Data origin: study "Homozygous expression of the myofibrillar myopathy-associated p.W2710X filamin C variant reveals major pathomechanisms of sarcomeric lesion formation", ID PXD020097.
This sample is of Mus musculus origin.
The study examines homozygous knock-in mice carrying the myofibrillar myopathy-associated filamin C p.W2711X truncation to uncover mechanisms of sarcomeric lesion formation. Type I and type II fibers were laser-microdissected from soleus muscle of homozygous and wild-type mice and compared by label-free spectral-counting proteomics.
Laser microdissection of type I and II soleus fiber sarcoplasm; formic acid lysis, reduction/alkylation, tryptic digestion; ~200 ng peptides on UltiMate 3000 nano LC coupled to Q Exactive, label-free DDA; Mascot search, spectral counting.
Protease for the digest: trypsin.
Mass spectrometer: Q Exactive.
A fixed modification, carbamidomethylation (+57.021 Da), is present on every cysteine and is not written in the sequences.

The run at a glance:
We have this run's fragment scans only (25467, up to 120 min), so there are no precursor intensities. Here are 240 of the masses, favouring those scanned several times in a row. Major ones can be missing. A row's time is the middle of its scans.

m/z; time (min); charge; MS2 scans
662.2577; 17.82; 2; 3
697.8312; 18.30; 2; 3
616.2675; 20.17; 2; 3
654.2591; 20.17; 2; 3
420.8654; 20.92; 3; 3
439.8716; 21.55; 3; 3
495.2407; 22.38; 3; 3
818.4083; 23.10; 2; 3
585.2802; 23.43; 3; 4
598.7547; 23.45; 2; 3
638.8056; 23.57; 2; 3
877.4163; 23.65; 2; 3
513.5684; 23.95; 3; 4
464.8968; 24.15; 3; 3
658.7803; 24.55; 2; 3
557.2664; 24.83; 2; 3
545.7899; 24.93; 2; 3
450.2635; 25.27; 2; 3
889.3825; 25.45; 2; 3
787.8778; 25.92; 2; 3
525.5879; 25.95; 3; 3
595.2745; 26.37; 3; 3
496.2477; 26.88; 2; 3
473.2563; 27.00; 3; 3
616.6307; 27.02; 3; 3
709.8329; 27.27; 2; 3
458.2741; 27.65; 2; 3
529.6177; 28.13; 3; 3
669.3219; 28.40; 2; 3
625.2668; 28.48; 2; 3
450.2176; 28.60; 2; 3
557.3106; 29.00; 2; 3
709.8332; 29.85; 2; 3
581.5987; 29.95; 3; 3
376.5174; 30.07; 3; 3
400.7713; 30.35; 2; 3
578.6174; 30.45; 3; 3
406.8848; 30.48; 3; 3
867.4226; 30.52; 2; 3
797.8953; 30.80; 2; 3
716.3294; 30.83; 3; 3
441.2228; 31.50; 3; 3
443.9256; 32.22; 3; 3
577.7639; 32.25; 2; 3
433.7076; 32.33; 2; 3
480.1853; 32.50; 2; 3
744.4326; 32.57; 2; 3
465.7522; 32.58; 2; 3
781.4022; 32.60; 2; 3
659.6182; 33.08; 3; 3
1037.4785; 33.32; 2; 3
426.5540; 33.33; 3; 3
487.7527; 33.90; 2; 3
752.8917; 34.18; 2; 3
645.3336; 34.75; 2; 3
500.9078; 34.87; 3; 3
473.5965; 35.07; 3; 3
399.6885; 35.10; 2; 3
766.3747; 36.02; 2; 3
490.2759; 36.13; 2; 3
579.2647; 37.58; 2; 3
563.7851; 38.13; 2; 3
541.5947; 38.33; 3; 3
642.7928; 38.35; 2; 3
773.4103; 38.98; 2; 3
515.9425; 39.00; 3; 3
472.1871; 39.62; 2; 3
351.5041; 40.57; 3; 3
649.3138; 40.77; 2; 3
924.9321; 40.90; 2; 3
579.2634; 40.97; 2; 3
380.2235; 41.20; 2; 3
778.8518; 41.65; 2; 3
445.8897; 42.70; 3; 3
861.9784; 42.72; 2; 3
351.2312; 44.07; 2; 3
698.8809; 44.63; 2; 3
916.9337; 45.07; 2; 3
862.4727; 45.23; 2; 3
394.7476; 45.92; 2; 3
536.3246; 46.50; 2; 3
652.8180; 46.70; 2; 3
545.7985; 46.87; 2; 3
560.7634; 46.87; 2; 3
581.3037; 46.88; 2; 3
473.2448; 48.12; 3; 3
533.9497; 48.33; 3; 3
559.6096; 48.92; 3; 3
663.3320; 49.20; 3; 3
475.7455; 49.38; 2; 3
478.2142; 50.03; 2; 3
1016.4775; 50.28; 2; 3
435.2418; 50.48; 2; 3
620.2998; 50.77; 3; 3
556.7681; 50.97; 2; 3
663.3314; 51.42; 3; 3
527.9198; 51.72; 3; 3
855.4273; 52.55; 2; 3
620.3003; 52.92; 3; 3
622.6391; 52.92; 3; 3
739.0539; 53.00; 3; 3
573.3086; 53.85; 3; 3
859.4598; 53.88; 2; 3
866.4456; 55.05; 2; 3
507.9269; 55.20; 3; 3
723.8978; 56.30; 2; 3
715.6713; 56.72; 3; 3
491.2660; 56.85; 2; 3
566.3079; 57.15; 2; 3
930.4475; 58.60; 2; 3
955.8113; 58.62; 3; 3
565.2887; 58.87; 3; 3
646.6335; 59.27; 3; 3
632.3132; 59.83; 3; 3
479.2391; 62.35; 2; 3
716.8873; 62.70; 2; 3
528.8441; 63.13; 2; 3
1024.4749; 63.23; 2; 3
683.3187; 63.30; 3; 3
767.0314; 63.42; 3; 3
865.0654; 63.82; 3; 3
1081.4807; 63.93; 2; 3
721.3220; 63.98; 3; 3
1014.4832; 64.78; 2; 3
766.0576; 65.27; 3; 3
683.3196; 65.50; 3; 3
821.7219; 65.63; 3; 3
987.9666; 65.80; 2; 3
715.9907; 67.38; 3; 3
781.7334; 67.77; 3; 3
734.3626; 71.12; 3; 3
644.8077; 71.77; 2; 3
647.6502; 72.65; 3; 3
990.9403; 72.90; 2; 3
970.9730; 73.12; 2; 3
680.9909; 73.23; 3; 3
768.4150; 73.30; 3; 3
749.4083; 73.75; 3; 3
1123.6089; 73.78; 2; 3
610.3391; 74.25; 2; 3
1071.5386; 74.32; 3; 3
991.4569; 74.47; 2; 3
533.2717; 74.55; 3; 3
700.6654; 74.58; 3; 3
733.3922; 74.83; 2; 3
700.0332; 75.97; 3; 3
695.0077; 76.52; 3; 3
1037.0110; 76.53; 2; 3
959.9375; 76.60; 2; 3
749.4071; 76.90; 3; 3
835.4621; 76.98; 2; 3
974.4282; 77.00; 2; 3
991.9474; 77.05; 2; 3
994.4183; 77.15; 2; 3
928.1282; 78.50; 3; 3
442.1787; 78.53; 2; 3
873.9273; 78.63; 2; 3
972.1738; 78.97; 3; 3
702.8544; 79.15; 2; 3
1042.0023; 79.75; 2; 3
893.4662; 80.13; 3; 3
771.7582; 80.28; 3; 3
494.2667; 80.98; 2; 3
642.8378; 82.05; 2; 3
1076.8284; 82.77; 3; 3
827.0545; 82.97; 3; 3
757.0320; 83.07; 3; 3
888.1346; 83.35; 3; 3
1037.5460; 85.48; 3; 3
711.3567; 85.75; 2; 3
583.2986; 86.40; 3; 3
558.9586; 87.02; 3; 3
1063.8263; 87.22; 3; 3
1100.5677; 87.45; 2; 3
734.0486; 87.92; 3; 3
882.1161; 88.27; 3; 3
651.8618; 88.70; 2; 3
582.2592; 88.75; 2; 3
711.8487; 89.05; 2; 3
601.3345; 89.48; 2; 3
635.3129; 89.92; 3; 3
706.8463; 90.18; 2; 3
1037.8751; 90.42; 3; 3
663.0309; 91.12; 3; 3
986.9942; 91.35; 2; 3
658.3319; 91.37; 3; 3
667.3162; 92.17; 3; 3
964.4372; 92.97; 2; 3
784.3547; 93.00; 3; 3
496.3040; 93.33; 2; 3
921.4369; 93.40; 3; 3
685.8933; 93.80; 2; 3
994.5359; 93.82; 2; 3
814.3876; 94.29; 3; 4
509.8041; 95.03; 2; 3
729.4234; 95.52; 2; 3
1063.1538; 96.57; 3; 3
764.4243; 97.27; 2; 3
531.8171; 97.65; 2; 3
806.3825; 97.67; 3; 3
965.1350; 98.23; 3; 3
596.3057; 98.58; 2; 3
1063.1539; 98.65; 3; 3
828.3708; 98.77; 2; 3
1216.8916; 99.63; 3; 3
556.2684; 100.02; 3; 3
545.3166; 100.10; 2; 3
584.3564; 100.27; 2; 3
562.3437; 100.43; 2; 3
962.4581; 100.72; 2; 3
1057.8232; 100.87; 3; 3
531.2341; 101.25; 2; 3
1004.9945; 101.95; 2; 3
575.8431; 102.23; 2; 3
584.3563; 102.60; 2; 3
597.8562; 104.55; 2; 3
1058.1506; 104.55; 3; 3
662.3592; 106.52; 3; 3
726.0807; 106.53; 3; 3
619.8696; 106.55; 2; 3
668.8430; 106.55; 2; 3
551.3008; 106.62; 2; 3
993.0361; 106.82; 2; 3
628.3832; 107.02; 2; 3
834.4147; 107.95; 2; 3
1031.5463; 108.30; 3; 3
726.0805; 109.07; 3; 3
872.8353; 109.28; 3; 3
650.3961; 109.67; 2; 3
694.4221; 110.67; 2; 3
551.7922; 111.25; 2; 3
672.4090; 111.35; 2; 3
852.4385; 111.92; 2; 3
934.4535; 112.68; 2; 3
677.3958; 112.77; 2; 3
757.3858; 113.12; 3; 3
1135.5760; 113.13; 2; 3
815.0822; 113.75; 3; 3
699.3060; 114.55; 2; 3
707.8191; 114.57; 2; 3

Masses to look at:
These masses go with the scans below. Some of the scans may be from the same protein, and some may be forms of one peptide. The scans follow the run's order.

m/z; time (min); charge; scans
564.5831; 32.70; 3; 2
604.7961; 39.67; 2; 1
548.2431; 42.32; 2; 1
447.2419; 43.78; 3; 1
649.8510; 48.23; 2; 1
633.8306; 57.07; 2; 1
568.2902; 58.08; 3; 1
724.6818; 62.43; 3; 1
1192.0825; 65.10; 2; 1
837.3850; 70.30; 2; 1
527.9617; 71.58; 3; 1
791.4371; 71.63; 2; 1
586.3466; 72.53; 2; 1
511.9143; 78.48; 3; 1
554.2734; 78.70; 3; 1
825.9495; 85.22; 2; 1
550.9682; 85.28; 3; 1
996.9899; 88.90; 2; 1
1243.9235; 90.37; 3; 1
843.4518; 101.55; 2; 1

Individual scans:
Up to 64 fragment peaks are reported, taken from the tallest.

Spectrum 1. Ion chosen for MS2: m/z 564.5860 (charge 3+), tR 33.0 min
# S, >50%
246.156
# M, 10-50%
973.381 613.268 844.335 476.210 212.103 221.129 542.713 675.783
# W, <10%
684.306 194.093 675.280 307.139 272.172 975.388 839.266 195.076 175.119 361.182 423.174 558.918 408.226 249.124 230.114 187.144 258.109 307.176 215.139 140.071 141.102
Assignments: y1 +R = 175.119, y2 +A = 246.156, y3 +D = 361.182, y4 +D = 476.210, y5 +H = 613.268, y5(2+) = 307.139, y6 +A = 684.306, y7 +C = 844.335, y8 +E = 973.381, y11(2+) +TFQ = 675.280, b2 +QT = 230.114, y9-17(2+) = 542.713, b2-18 = 212.103, prec-17(3+) = 558.918, TI-28 internal = 187.144, TI internal = 215.139, TF-28 internal = 221.129, TF internal = 249.124, QE internal = 258.109, y11(2+)+i = 675.783
Matches:
1. QTITFQECAHDDAR (prob. 0.99)
From: Nidogen-1 (Nid1, P10493)

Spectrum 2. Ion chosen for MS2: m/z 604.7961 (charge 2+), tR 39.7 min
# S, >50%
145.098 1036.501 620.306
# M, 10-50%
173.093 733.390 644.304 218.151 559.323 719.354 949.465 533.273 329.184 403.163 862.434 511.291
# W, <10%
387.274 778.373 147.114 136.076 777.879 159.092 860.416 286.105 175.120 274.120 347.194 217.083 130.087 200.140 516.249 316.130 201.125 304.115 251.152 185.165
Assignments: y1 +K = 147.114, y2 +A = 218.151, y3 +E = 347.194, y4 +W = 533.273, y5 +S = 620.306, y6 +L = 733.390, y7 +E = 862.434, y8 +S = 949.465, y9 +S = 1036.501, b2 +TA = 173.093, y1-17 = 130.087, y2-18 = 200.140, y2-17 = 201.125, y3-18 = 329.184, y4-17 = 516.249, a2 = 145.098, SE internal = 217.083, SW internal = 274.120, SSE-18 internal = 286.105, SSE internal = 304.115, WE internal = 316.130, SWE internal = 403.163, imm(W) = 159.092
Matches:
1. TASSELSWEAK (prob. 0.99)
From: Myomesin-3 (Myom3, A2ABU4)

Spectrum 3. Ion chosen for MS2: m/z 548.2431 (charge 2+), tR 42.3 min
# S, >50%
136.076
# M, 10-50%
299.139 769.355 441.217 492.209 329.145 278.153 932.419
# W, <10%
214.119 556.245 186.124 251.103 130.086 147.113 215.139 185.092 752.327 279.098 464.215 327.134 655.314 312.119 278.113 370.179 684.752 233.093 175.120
Assignments: y1 +K = 147.113, y2 +M = 278.153, y3 +Y = 441.217, y4 +D = 556.245, y5 +V = 655.314, y6 +N = 769.355, y7 +Y = 932.419, b2 +YY = 327.134, y1-17 = 130.086, y6-17 = 752.327, a2 = 299.139, NV-28 internal = 186.124, NV internal = 214.119, DY-28 internal = 251.103, YN internal = 278.113, DY internal = 279.098, NVD internal = 329.145, YNVD internal = 492.209, imm(Y) = 136.076
Matches:
1. YYNVDYMK (prob. 0.99)
From: Myomesin-3 (Myom3, A2ABU4)

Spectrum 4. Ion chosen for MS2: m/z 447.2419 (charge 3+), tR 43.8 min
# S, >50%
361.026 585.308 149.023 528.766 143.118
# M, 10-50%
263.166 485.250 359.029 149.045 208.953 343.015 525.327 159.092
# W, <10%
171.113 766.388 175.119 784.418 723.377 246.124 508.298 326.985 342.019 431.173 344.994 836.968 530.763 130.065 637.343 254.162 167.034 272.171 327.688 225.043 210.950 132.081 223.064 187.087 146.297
Assignments: y1 +R = 175.119, y2 +P = 272.171, y4 +PR = 525.327, y4(2+) = 263.166, y5(2+) +E = 327.688, y7(2+) +WE = 485.250, y8(2+) +S = 528.766, y9(2+) +L = 585.308, b2 +AV = 171.113, y2-18 = 254.162, y4-17 = 508.298, y5-17 = 637.343, y6-17 = 766.388, a2 = 143.118, imm(W) = 159.092
Matches:
1. AVLSWEEPRPR (prob. 0.99)
From: Myomesin-3 (Myom3, A2ABU4)

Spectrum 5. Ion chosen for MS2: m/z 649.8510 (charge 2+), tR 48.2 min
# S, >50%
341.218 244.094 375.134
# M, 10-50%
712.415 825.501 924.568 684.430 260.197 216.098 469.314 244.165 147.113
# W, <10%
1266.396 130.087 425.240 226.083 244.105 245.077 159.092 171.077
Assignments: y1 +K = 147.113, y2 +P = 244.165, y3 +P = 341.218, y4 +K = 469.314, y6 +GW = 712.415, y7 +I = 825.501, y8 +V = 924.568, b2 +NE = 244.094, b3 +M = 375.134, y1-17 = 130.087, b2-18 = 226.083, a2 = 216.098, imm(W) = 159.092
Matches:
1. NEMVIGWKPPK (prob. 0.99)
From: Myomesin-3 (Myom3, A2ABU4)

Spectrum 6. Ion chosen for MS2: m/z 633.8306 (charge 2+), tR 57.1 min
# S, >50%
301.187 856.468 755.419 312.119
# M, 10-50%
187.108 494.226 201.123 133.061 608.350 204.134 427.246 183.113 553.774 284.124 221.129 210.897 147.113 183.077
Assignments: y1 +K = 147.113, y2 +G = 204.134, y3 +P = 301.187, y6 +LGH = 608.350, y7 +F = 755.419, y8 +T = 856.468, b2 +(-17.03)-QA = 183.077, b3 +E = 312.119, y2-17 = 187.108, b5-18 = 494.226, a3 = 284.124, VT-18 internal = 183.113, VT internal = 201.123
Matches:
1. (-17.03)-QAEVTFLGHPGK (prob. 0.99)
From: Nidogen-1 (Nid1, P10493)

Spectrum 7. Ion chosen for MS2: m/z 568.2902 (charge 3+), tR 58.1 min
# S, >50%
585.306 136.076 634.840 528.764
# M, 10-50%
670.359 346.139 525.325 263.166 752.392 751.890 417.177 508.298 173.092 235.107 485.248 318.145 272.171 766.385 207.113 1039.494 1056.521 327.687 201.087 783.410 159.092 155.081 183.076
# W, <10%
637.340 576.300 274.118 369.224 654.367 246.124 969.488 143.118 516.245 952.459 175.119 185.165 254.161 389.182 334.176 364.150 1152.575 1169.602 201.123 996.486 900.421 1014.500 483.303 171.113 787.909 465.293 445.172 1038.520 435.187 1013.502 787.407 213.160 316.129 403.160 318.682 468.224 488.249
Relative to scan 4, this peptide measures about 363.14 Da heavier. Recurring here: scan 4's y1, y2, y4, y4(2+), y5(2+), y7(2+), y8(2+) and y9(2+).
Assignments: y1 +R = 175.119, y2 +P = 272.171, y4 +PR = 525.325, y4(2+) = 263.166, y5 +E = 654.367, y5(2+) = 327.687, y6 +E = 783.410, y7 +W = 969.488, y7(2+) = 485.248, y8 +S = 1056.521, y8(2+) = 528.764, y9 +L = 1169.602, y9(2+) = 585.306, y10(2+) +V = 634.840, y11(2+) +A = 670.359, y12(2+) +Y = 751.890, y13(2+) +A = 787.407, b2 +EA = 201.087, b3 +Y = 364.150, b4 +A = 435.187, y2-18 = 254.161, y4-17 = 508.298, y5-17 = 637.340, y5-18(2+) = 318.682, y6-17 = 766.385, y7-17 = 952.459, y8-18 = 1038.520, y8-17 = 1039.494, y9-17 = 1152.575, y9-18(2+) = 576.300, b2-18 = 183.076, b3-18 = 346.139, b4-18 = 417.177, b5-18 = 516.245, a2 = 173.092, AV-28 internal = 143.118, AV internal = 171.113, VL-28 internal = 185.165, LS internal = 201.123, AY-28 internal = 207.113, VL internal = 213.160, AY internal = 235.107, SW-28 internal = 246.124, SW internal = 274.118, WE internal = 316.129, YAV internal = 334.176, SWE internal = 403.160, WEE internal = 445.172, imm(Y) = 136.076, imm(W) = 159.092, y12(2+)+i = 752.392, y13(2+)+i = 787.909
Matches:
1. EAYAVLSWEEPRPR (prob. 0.99)
From: Myomesin-3 (Myom3, A2ABU4)

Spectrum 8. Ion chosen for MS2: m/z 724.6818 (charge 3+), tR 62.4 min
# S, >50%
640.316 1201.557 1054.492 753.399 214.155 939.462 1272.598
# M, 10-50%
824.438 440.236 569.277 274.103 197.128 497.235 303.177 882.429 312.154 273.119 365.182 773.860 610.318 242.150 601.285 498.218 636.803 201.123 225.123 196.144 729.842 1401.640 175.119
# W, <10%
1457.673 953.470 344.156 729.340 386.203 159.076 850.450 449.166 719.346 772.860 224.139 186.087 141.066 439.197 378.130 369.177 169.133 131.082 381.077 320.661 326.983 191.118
Assignments: y1 +R = 175.119, y2 +Q = 303.177, y3 +H = 440.236, y4 +E = 569.277, y5 +A = 640.316, y5(2+) = 320.661, y6 +L = 753.399, y7 +A = 824.438, y8 +D = 939.462, y9 +D = 1054.492, y10 +F = 1201.557, y10(2+) = 601.285, y11 +A = 1272.598, y11(2+) = 636.803, y13 +GQ = 1457.673, y13(2+) = 729.340, y14(2+) +S = 772.860, b2 +QL = 242.150, b2-18 = 224.139, b2-17 = 225.123, b3-17 = 312.154, b5-18 = 497.235, b5-17 = 498.218, b6-18 = 610.318, b9-18 = 882.429, b10-18 = 953.470, a2 = 214.155, SA-28 internal = 131.082, SA-18 internal = 141.066, SA internal = 159.076, GQ internal = 186.087, LS internal = 201.123, SGQ internal = 273.119, SAD internal = 274.103, SGQA internal = 344.156, FDD internal = 378.130, LSGQ internal = 386.203, AFDD internal = 449.166, y13(2+)+i = 729.842
Matches:
1. QLSADLSGQAFDDALAEHQR (prob. 0.99)
From: Myomesin-3 (Myom3, A2ABU4)

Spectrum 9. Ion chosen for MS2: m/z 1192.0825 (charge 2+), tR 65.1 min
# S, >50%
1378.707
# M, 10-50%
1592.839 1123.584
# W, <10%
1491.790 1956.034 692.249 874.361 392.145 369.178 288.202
Assignments: y2 +IR = 288.202, y10 = 1123.584, y13 +PSA = 1378.707, y14 +I = 1491.790, y15 +T = 1592.839, b6 = 692.249, b8-18 = 874.361, DFE internal = 392.145
Matches:
1. NDFEDAVTIPSAPTNVHASEIR (prob. 0.90)
From: Myomesin-3 (Myom3, A2ABU4)

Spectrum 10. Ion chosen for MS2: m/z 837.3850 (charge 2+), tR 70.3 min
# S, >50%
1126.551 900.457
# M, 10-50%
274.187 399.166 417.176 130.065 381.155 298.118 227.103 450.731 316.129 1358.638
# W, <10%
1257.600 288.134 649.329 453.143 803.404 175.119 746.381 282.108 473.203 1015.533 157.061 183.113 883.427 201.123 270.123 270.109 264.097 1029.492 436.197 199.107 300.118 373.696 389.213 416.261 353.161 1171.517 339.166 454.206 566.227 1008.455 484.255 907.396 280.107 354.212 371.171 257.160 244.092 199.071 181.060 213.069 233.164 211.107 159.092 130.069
Assignments: y1 +R = 175.119, y2 +V = 274.187, y3 +D = 389.213, y5 +PY = 649.329, y6 +P = 746.381, y7 +G = 803.404, y8 +P = 900.457, y8(2+) = 450.731, y9 +E = 1029.492, y10 +P = 1126.551, y11 +M = 1257.600, y12 +T = 1358.638, b2 +EW = 316.129, b3 +T = 417.176, y2-17 = 257.160, y8-17 = 883.427, b2-18 = 298.118, b3-18 = 399.166, a2 = 288.134, PE-28 internal = 199.107, PE internal = 227.103, PPYD internal = 473.203, imm(W) = 159.092
Matches:
1. EWTMPEPGPPYDVR (prob. 0.99)
From: Myomesin-3 (Myom3, A2ABU4)

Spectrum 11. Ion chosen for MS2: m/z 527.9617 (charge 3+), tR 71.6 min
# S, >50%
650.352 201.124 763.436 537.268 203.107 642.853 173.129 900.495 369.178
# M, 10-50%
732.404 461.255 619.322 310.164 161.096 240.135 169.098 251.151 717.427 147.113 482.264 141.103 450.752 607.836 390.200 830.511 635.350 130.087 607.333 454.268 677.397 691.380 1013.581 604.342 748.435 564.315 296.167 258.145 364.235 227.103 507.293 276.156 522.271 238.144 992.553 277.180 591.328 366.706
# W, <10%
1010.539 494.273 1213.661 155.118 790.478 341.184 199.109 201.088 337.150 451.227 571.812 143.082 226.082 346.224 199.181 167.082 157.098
Assignments: y1 +K = 147.113, y2 +E = 276.156, y3 +N = 390.200, y4 +F = 537.268, y5 +I = 650.352, y6 +L = 763.436, y7 +H = 900.495, y7(2+) = 450.752, y8 +L = 1013.581, y8(2+) = 507.293, y9(2+) +E = 571.812, y10 +A = 1213.661, y10(2+) = 607.333, y11(2+) +A = 642.853, y12(2+) +P = 691.380, y12(3+) = 461.255, b2 +LS = 201.124, y1-17 = 130.087, y2-18 = 258.145, a2 = 173.129, PA-28 internal = 141.103, AA internal = 143.082, PA internal = 169.098, AE internal = 201.088, PAA internal = 240.135, LH internal = 251.151, LHL internal = 364.235, PAAE internal = 369.178, AELH internal = 451.227, PAAEL internal = 482.264, PAAELH internal = 619.322, y10(2+)+i = 607.836
Matches:
1. LSPAAELHLIFNEK (prob. 0.99)
From: Myomesin-3 (Myom3, A2ABU4)

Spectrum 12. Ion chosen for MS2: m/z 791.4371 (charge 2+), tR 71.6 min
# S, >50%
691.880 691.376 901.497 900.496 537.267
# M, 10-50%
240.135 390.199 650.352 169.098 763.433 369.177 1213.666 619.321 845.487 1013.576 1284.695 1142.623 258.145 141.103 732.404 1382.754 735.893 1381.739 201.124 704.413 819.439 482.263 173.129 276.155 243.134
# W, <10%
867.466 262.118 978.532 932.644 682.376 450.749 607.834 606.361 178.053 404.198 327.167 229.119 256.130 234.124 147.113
The same neutral mass as scan 11, in a different charge state and at about the same time. Shared peaks include scan 11's y4, y5, y6, y7, y7(2+), y8, y10 and y12(2+).
Assignments: y1 +K = 147.113, y2 +E = 276.155, y3 +N = 390.199, y4 +F = 537.267, y5 +I = 650.352, y6 +L = 763.433, y7 +H = 900.496, y7(2+) = 450.749, y8 +L = 1013.576, y9 +E = 1142.623, y10 +A = 1213.666, y11 +A = 1284.695, y12 +P = 1381.739, y12(2+) = 691.376, b2 +LS = 201.124, b7 = 682.376, b8 +H = 819.439, y2-18 = 258.145, a2 = 173.129, PA-28 internal = 141.103, PA internal = 169.098, FN-28 internal = 234.124, PAA internal = 240.135, EL internal = 243.134, SPA internal = 256.130, FN internal = 262.118, SPAA internal = 327.167, PAAE internal = 369.177, PAAEL internal = 482.263, PAAELH internal = 619.321, y12(2+)+i = 691.880, y7+i = 901.497, y12+i = 1382.754
Matches:
1. LSPAAELHLIFNEK (prob. 0.99)
From: Myomesin-3 (Myom3, A2ABU4)

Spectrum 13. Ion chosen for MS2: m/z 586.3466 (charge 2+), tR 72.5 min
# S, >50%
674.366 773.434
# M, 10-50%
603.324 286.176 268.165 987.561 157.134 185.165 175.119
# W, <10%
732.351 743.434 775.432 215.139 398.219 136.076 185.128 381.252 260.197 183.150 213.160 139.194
Assignments: y1 +R = 175.119, y5 = 603.324, y6 +A = 674.366, y7 +V = 773.434, y9 +TL = 987.561, b2 +AL = 185.128, b3 +T = 286.176, b3-18 = 268.165, b4-18 = 381.252, a2 = 157.134, LV-28 internal = 185.165, LV internal = 213.160, LT internal = 215.139
Matches:
1. ALTLVAMSPLR (prob. 0.99)
From: Cullin-associated NEDD8-dissociated protein 2 (Cand2, Q6ZQ73)

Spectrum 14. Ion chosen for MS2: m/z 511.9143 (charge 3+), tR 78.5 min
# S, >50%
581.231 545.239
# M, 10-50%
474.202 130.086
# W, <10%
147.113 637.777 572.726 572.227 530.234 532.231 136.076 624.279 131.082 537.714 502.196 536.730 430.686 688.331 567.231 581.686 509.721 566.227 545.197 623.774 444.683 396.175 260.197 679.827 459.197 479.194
Assignments: y1 +K = 147.113, y2 +I = 260.197, y1-17 = 130.086
Matches:
1. ATEEPSGTGSDELIK (prob. 0.60)
2. something else (prob. 0.40)
From: Caveolae-associated protein 1 (Cavin1, O54724), if the peptide is right

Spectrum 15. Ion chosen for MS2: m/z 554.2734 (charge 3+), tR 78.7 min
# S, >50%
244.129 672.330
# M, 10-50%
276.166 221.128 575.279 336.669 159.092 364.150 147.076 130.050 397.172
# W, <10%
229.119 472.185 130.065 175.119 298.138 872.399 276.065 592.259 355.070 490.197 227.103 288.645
Assignments: y1 +R = 175.119, y2 +T = 276.166, y5 +PSD = 575.279, y6 +P = 672.330, y6(2+) = 336.669, b2 +DC = 276.065, b4 +LT = 490.197, b4-18 = 472.185, b7-18 = 872.399, PPSD internal = 397.172, imm(W) = 159.092
Matches:
1. DCLTLTWVPPSDTR (prob. 0.90)
From: Myomesin-3 (Myom3, A2ABU4)

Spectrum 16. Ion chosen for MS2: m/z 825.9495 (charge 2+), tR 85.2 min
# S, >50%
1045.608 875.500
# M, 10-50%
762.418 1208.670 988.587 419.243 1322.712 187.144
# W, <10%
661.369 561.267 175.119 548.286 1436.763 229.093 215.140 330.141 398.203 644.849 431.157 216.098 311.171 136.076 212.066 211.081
Assignments: y1 +R = 175.119, y3 +IM = 419.243, y4 +E = 548.286, y5 +L = 661.369, y6 +T = 762.418, y7 +L = 875.500, y8 +L = 988.587, y9 +G = 1045.608, y10 +Y = 1208.670, y11 +N = 1322.712, y12 +N = 1436.763, b2 +IT = 215.140, b3-18 = 311.171, a2 = 187.144, TN internal = 216.098, NN internal = 229.093, TNN internal = 330.141, imm(Y) = 136.076
Matches:
1. ITNNYGLLTLEIMR (prob. 0.99)
From: Myomesin-3 (Myom3, A2ABU4)

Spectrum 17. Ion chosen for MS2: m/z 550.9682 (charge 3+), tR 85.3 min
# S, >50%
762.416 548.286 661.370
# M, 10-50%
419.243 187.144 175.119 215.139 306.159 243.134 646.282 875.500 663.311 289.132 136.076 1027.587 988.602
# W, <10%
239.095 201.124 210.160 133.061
The same neutral mass as scan 16, in a different charge state and at about the same time. The peaks in common include scan 16's b2, y1, y3, y4, y5, y6 and y7.
Assignments: y1 +R = 175.119, y2 +M = 306.159, y3 +I = 419.243, y4 +E = 548.286, y5 +L = 661.370, y6 +T = 762.416, y7 +L = 875.500, b2 +IT = 215.139, b6 = 663.311, y2-17 = 289.132, y9-18 = 1027.587, b6-17 = 646.282, a2 = 187.144, LE internal = 243.134, imm(Y) = 136.076
Matches:
1. ITNNYGLLTLEIMR (prob. 0.99)
From: Myomesin-3 (Myom3, A2ABU4)

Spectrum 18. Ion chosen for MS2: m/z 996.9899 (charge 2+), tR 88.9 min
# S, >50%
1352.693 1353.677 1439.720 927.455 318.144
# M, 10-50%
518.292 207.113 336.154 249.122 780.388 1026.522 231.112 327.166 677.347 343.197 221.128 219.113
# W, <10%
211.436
Assignments: y5 = 518.292, y7 +FD = 780.388, y8 +F = 927.455, y9 +V = 1026.522, y12 +PTQ = 1352.693, y13 +S = 1439.720, b3 +SFT = 336.154, y3-17 = 343.197, b3-18 = 318.144, a2 = 207.113, FA internal = 219.113, FT-28 internal = 221.128, FT-18 internal = 231.112, FT internal = 249.122, PTQ internal = 327.166
Matches:
1. SFTFASPTQVFFDSANVK (prob. 0.90)
From: ATP synthase F(1) complex subunit delta, mitochondrial (Atp5f1d, Q9D3D9)

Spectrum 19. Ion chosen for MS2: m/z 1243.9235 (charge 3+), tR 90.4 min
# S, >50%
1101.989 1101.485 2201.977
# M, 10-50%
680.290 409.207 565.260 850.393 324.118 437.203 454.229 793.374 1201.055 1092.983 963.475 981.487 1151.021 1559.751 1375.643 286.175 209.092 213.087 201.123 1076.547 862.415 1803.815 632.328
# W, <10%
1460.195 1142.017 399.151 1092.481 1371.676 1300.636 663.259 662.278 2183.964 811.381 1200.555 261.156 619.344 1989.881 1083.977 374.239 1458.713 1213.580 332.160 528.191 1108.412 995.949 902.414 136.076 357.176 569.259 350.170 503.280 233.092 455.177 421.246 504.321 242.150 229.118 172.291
Assignments: y2 +NK = 261.156, y3 +L = 374.239, y4 +E = 503.280, y5 +E = 632.328, y7 +TE = 862.415, y9 +TL = 1076.547, y11 +SH = 1300.636, y12 +A = 1371.676, y13 +S = 1458.713, y14 +T = 1559.751, y16 +ED = 1803.815, y16(2+) = 902.414, y18 +AD = 1989.881, y20 +PD = 2201.977, y20(2+) = 1101.485, y21(2+) +V = 1151.021, y22(2+) +V = 1200.555, y27(2+) = 1460.195, b7 = 811.381, b9 +GI = 981.487, y20-18 = 2183.964, y20-18(2+) = 1092.481, y20-17(2+) = 1092.983, y21-18(2+) = 1142.017, b2-18 = 209.092, b3-18 = 324.118, b4-18 = 437.203, b5-18 = 565.260, b6-18 = 680.290, b7-18 = 793.374, b8-18 = 850.393, b9-18 = 963.475, b11-18 = 1213.580, DL-28 internal = 201.123, PD internal = 213.087, DL internal = 229.118, LQ internal = 242.150, SVV internal = 286.175, YSV-18 internal = 332.160, YSV internal = 350.170, DLQ internal = 357.176, PDAD internal = 399.151, PDLQ internal = 454.229, PDADE internal = 528.191, PDLQD internal = 569.259, imm(Y) = 136.076, y20(2+)+i = 1101.989
Matches:
1. EPDLQDLGIYSVVVPDADEDTSASHTLTEEELNK (prob. 0.99)
From: Myomesin-3 (Myom3, A2ABU4)

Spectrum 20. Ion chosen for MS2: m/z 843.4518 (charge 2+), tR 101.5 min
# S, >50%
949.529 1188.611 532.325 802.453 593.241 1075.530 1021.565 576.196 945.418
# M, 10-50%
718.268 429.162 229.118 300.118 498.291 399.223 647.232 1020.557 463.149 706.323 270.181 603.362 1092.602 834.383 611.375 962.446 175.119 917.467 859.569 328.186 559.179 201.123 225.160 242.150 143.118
Assignments: y5 = 593.241, y6 +L = 706.323, y7 +Q = 834.383, y8 +Q = 962.446, y9 +I = 1075.530, y10 +I = 1188.611, b3 +GLV = 270.181, b4 +E = 399.223, b5 +V = 498.291, b6 +I = 611.375, y8-17 = 945.418, a2 = 143.118, VEV internal = 328.186
Matches:
1. GLVEVIIQQLSEDDK (prob. 0.99)
From: Myomesin-3 (Myom3, A2ABU4)

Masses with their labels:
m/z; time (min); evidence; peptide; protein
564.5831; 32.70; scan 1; QTITFQECAHDDAR; Nid1
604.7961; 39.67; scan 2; TASSELSWEAK; Myom3
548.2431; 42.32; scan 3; YYNVDYMK; Myom3
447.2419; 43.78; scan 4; AVLSWEEPRPR; Myom3
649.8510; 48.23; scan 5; NEMVIGWKPPK; Myom3
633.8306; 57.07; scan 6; (-17.03)-QAEVTFLGHPGK; Nid1
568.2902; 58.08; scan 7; EAYAVLSWEEPRPR; Myom3
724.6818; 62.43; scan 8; QLSADLSGQAFDDALAEHQR; Myom3
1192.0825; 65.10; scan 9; NDFEDAVTIPSAPTNVHASEIR; Myom3
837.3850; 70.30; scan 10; EWTMPEPGPPYDVR; Myom3
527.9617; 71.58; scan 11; LSPAAELHLIFNEK; Myom3
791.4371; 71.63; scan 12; LSPAAELHLIFNEK; Myom3
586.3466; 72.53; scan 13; ALTLVAMSPLR; Cand2
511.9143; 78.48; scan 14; ATEEPSGTGSDELIK (uncertain); Cavin1, if the peptide is right
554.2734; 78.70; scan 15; DCLTLTWVPPSDTR; Myom3
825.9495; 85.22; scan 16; ITNNYGLLTLEIMR; Myom3
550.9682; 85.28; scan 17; ITNNYGLLTLEIMR; Myom3
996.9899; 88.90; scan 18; SFTFASPTQVFFDSANVK; Atp5f1d
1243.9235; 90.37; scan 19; EPDLQDLGIYSVVVPDADEDTSASHTLTEEELNK; Myom3
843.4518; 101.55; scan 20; GLVEVIIQQLSEDDK; Myom3

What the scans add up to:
- Scans 1 and 6: 2 peptides of Nidogen-1 (Nid1, P10493). These scans cover residues 517-528 and 609-622 of its 1245 residues.
- Scans 2, 3, 4, 5, 7, 8, 9, 10, 11, 12, 15, 16, 17, 19 and 20: 13 peptides of Myomesin-3 (Myom3, A2ABU4). These scans cover residues 74-84, 206-219, 388-401, 493-528, 716-726, 798-811, 962-995, 1033-1046, 1063-1077, 1246-1253 and 1305-1324 of its 1439 residues.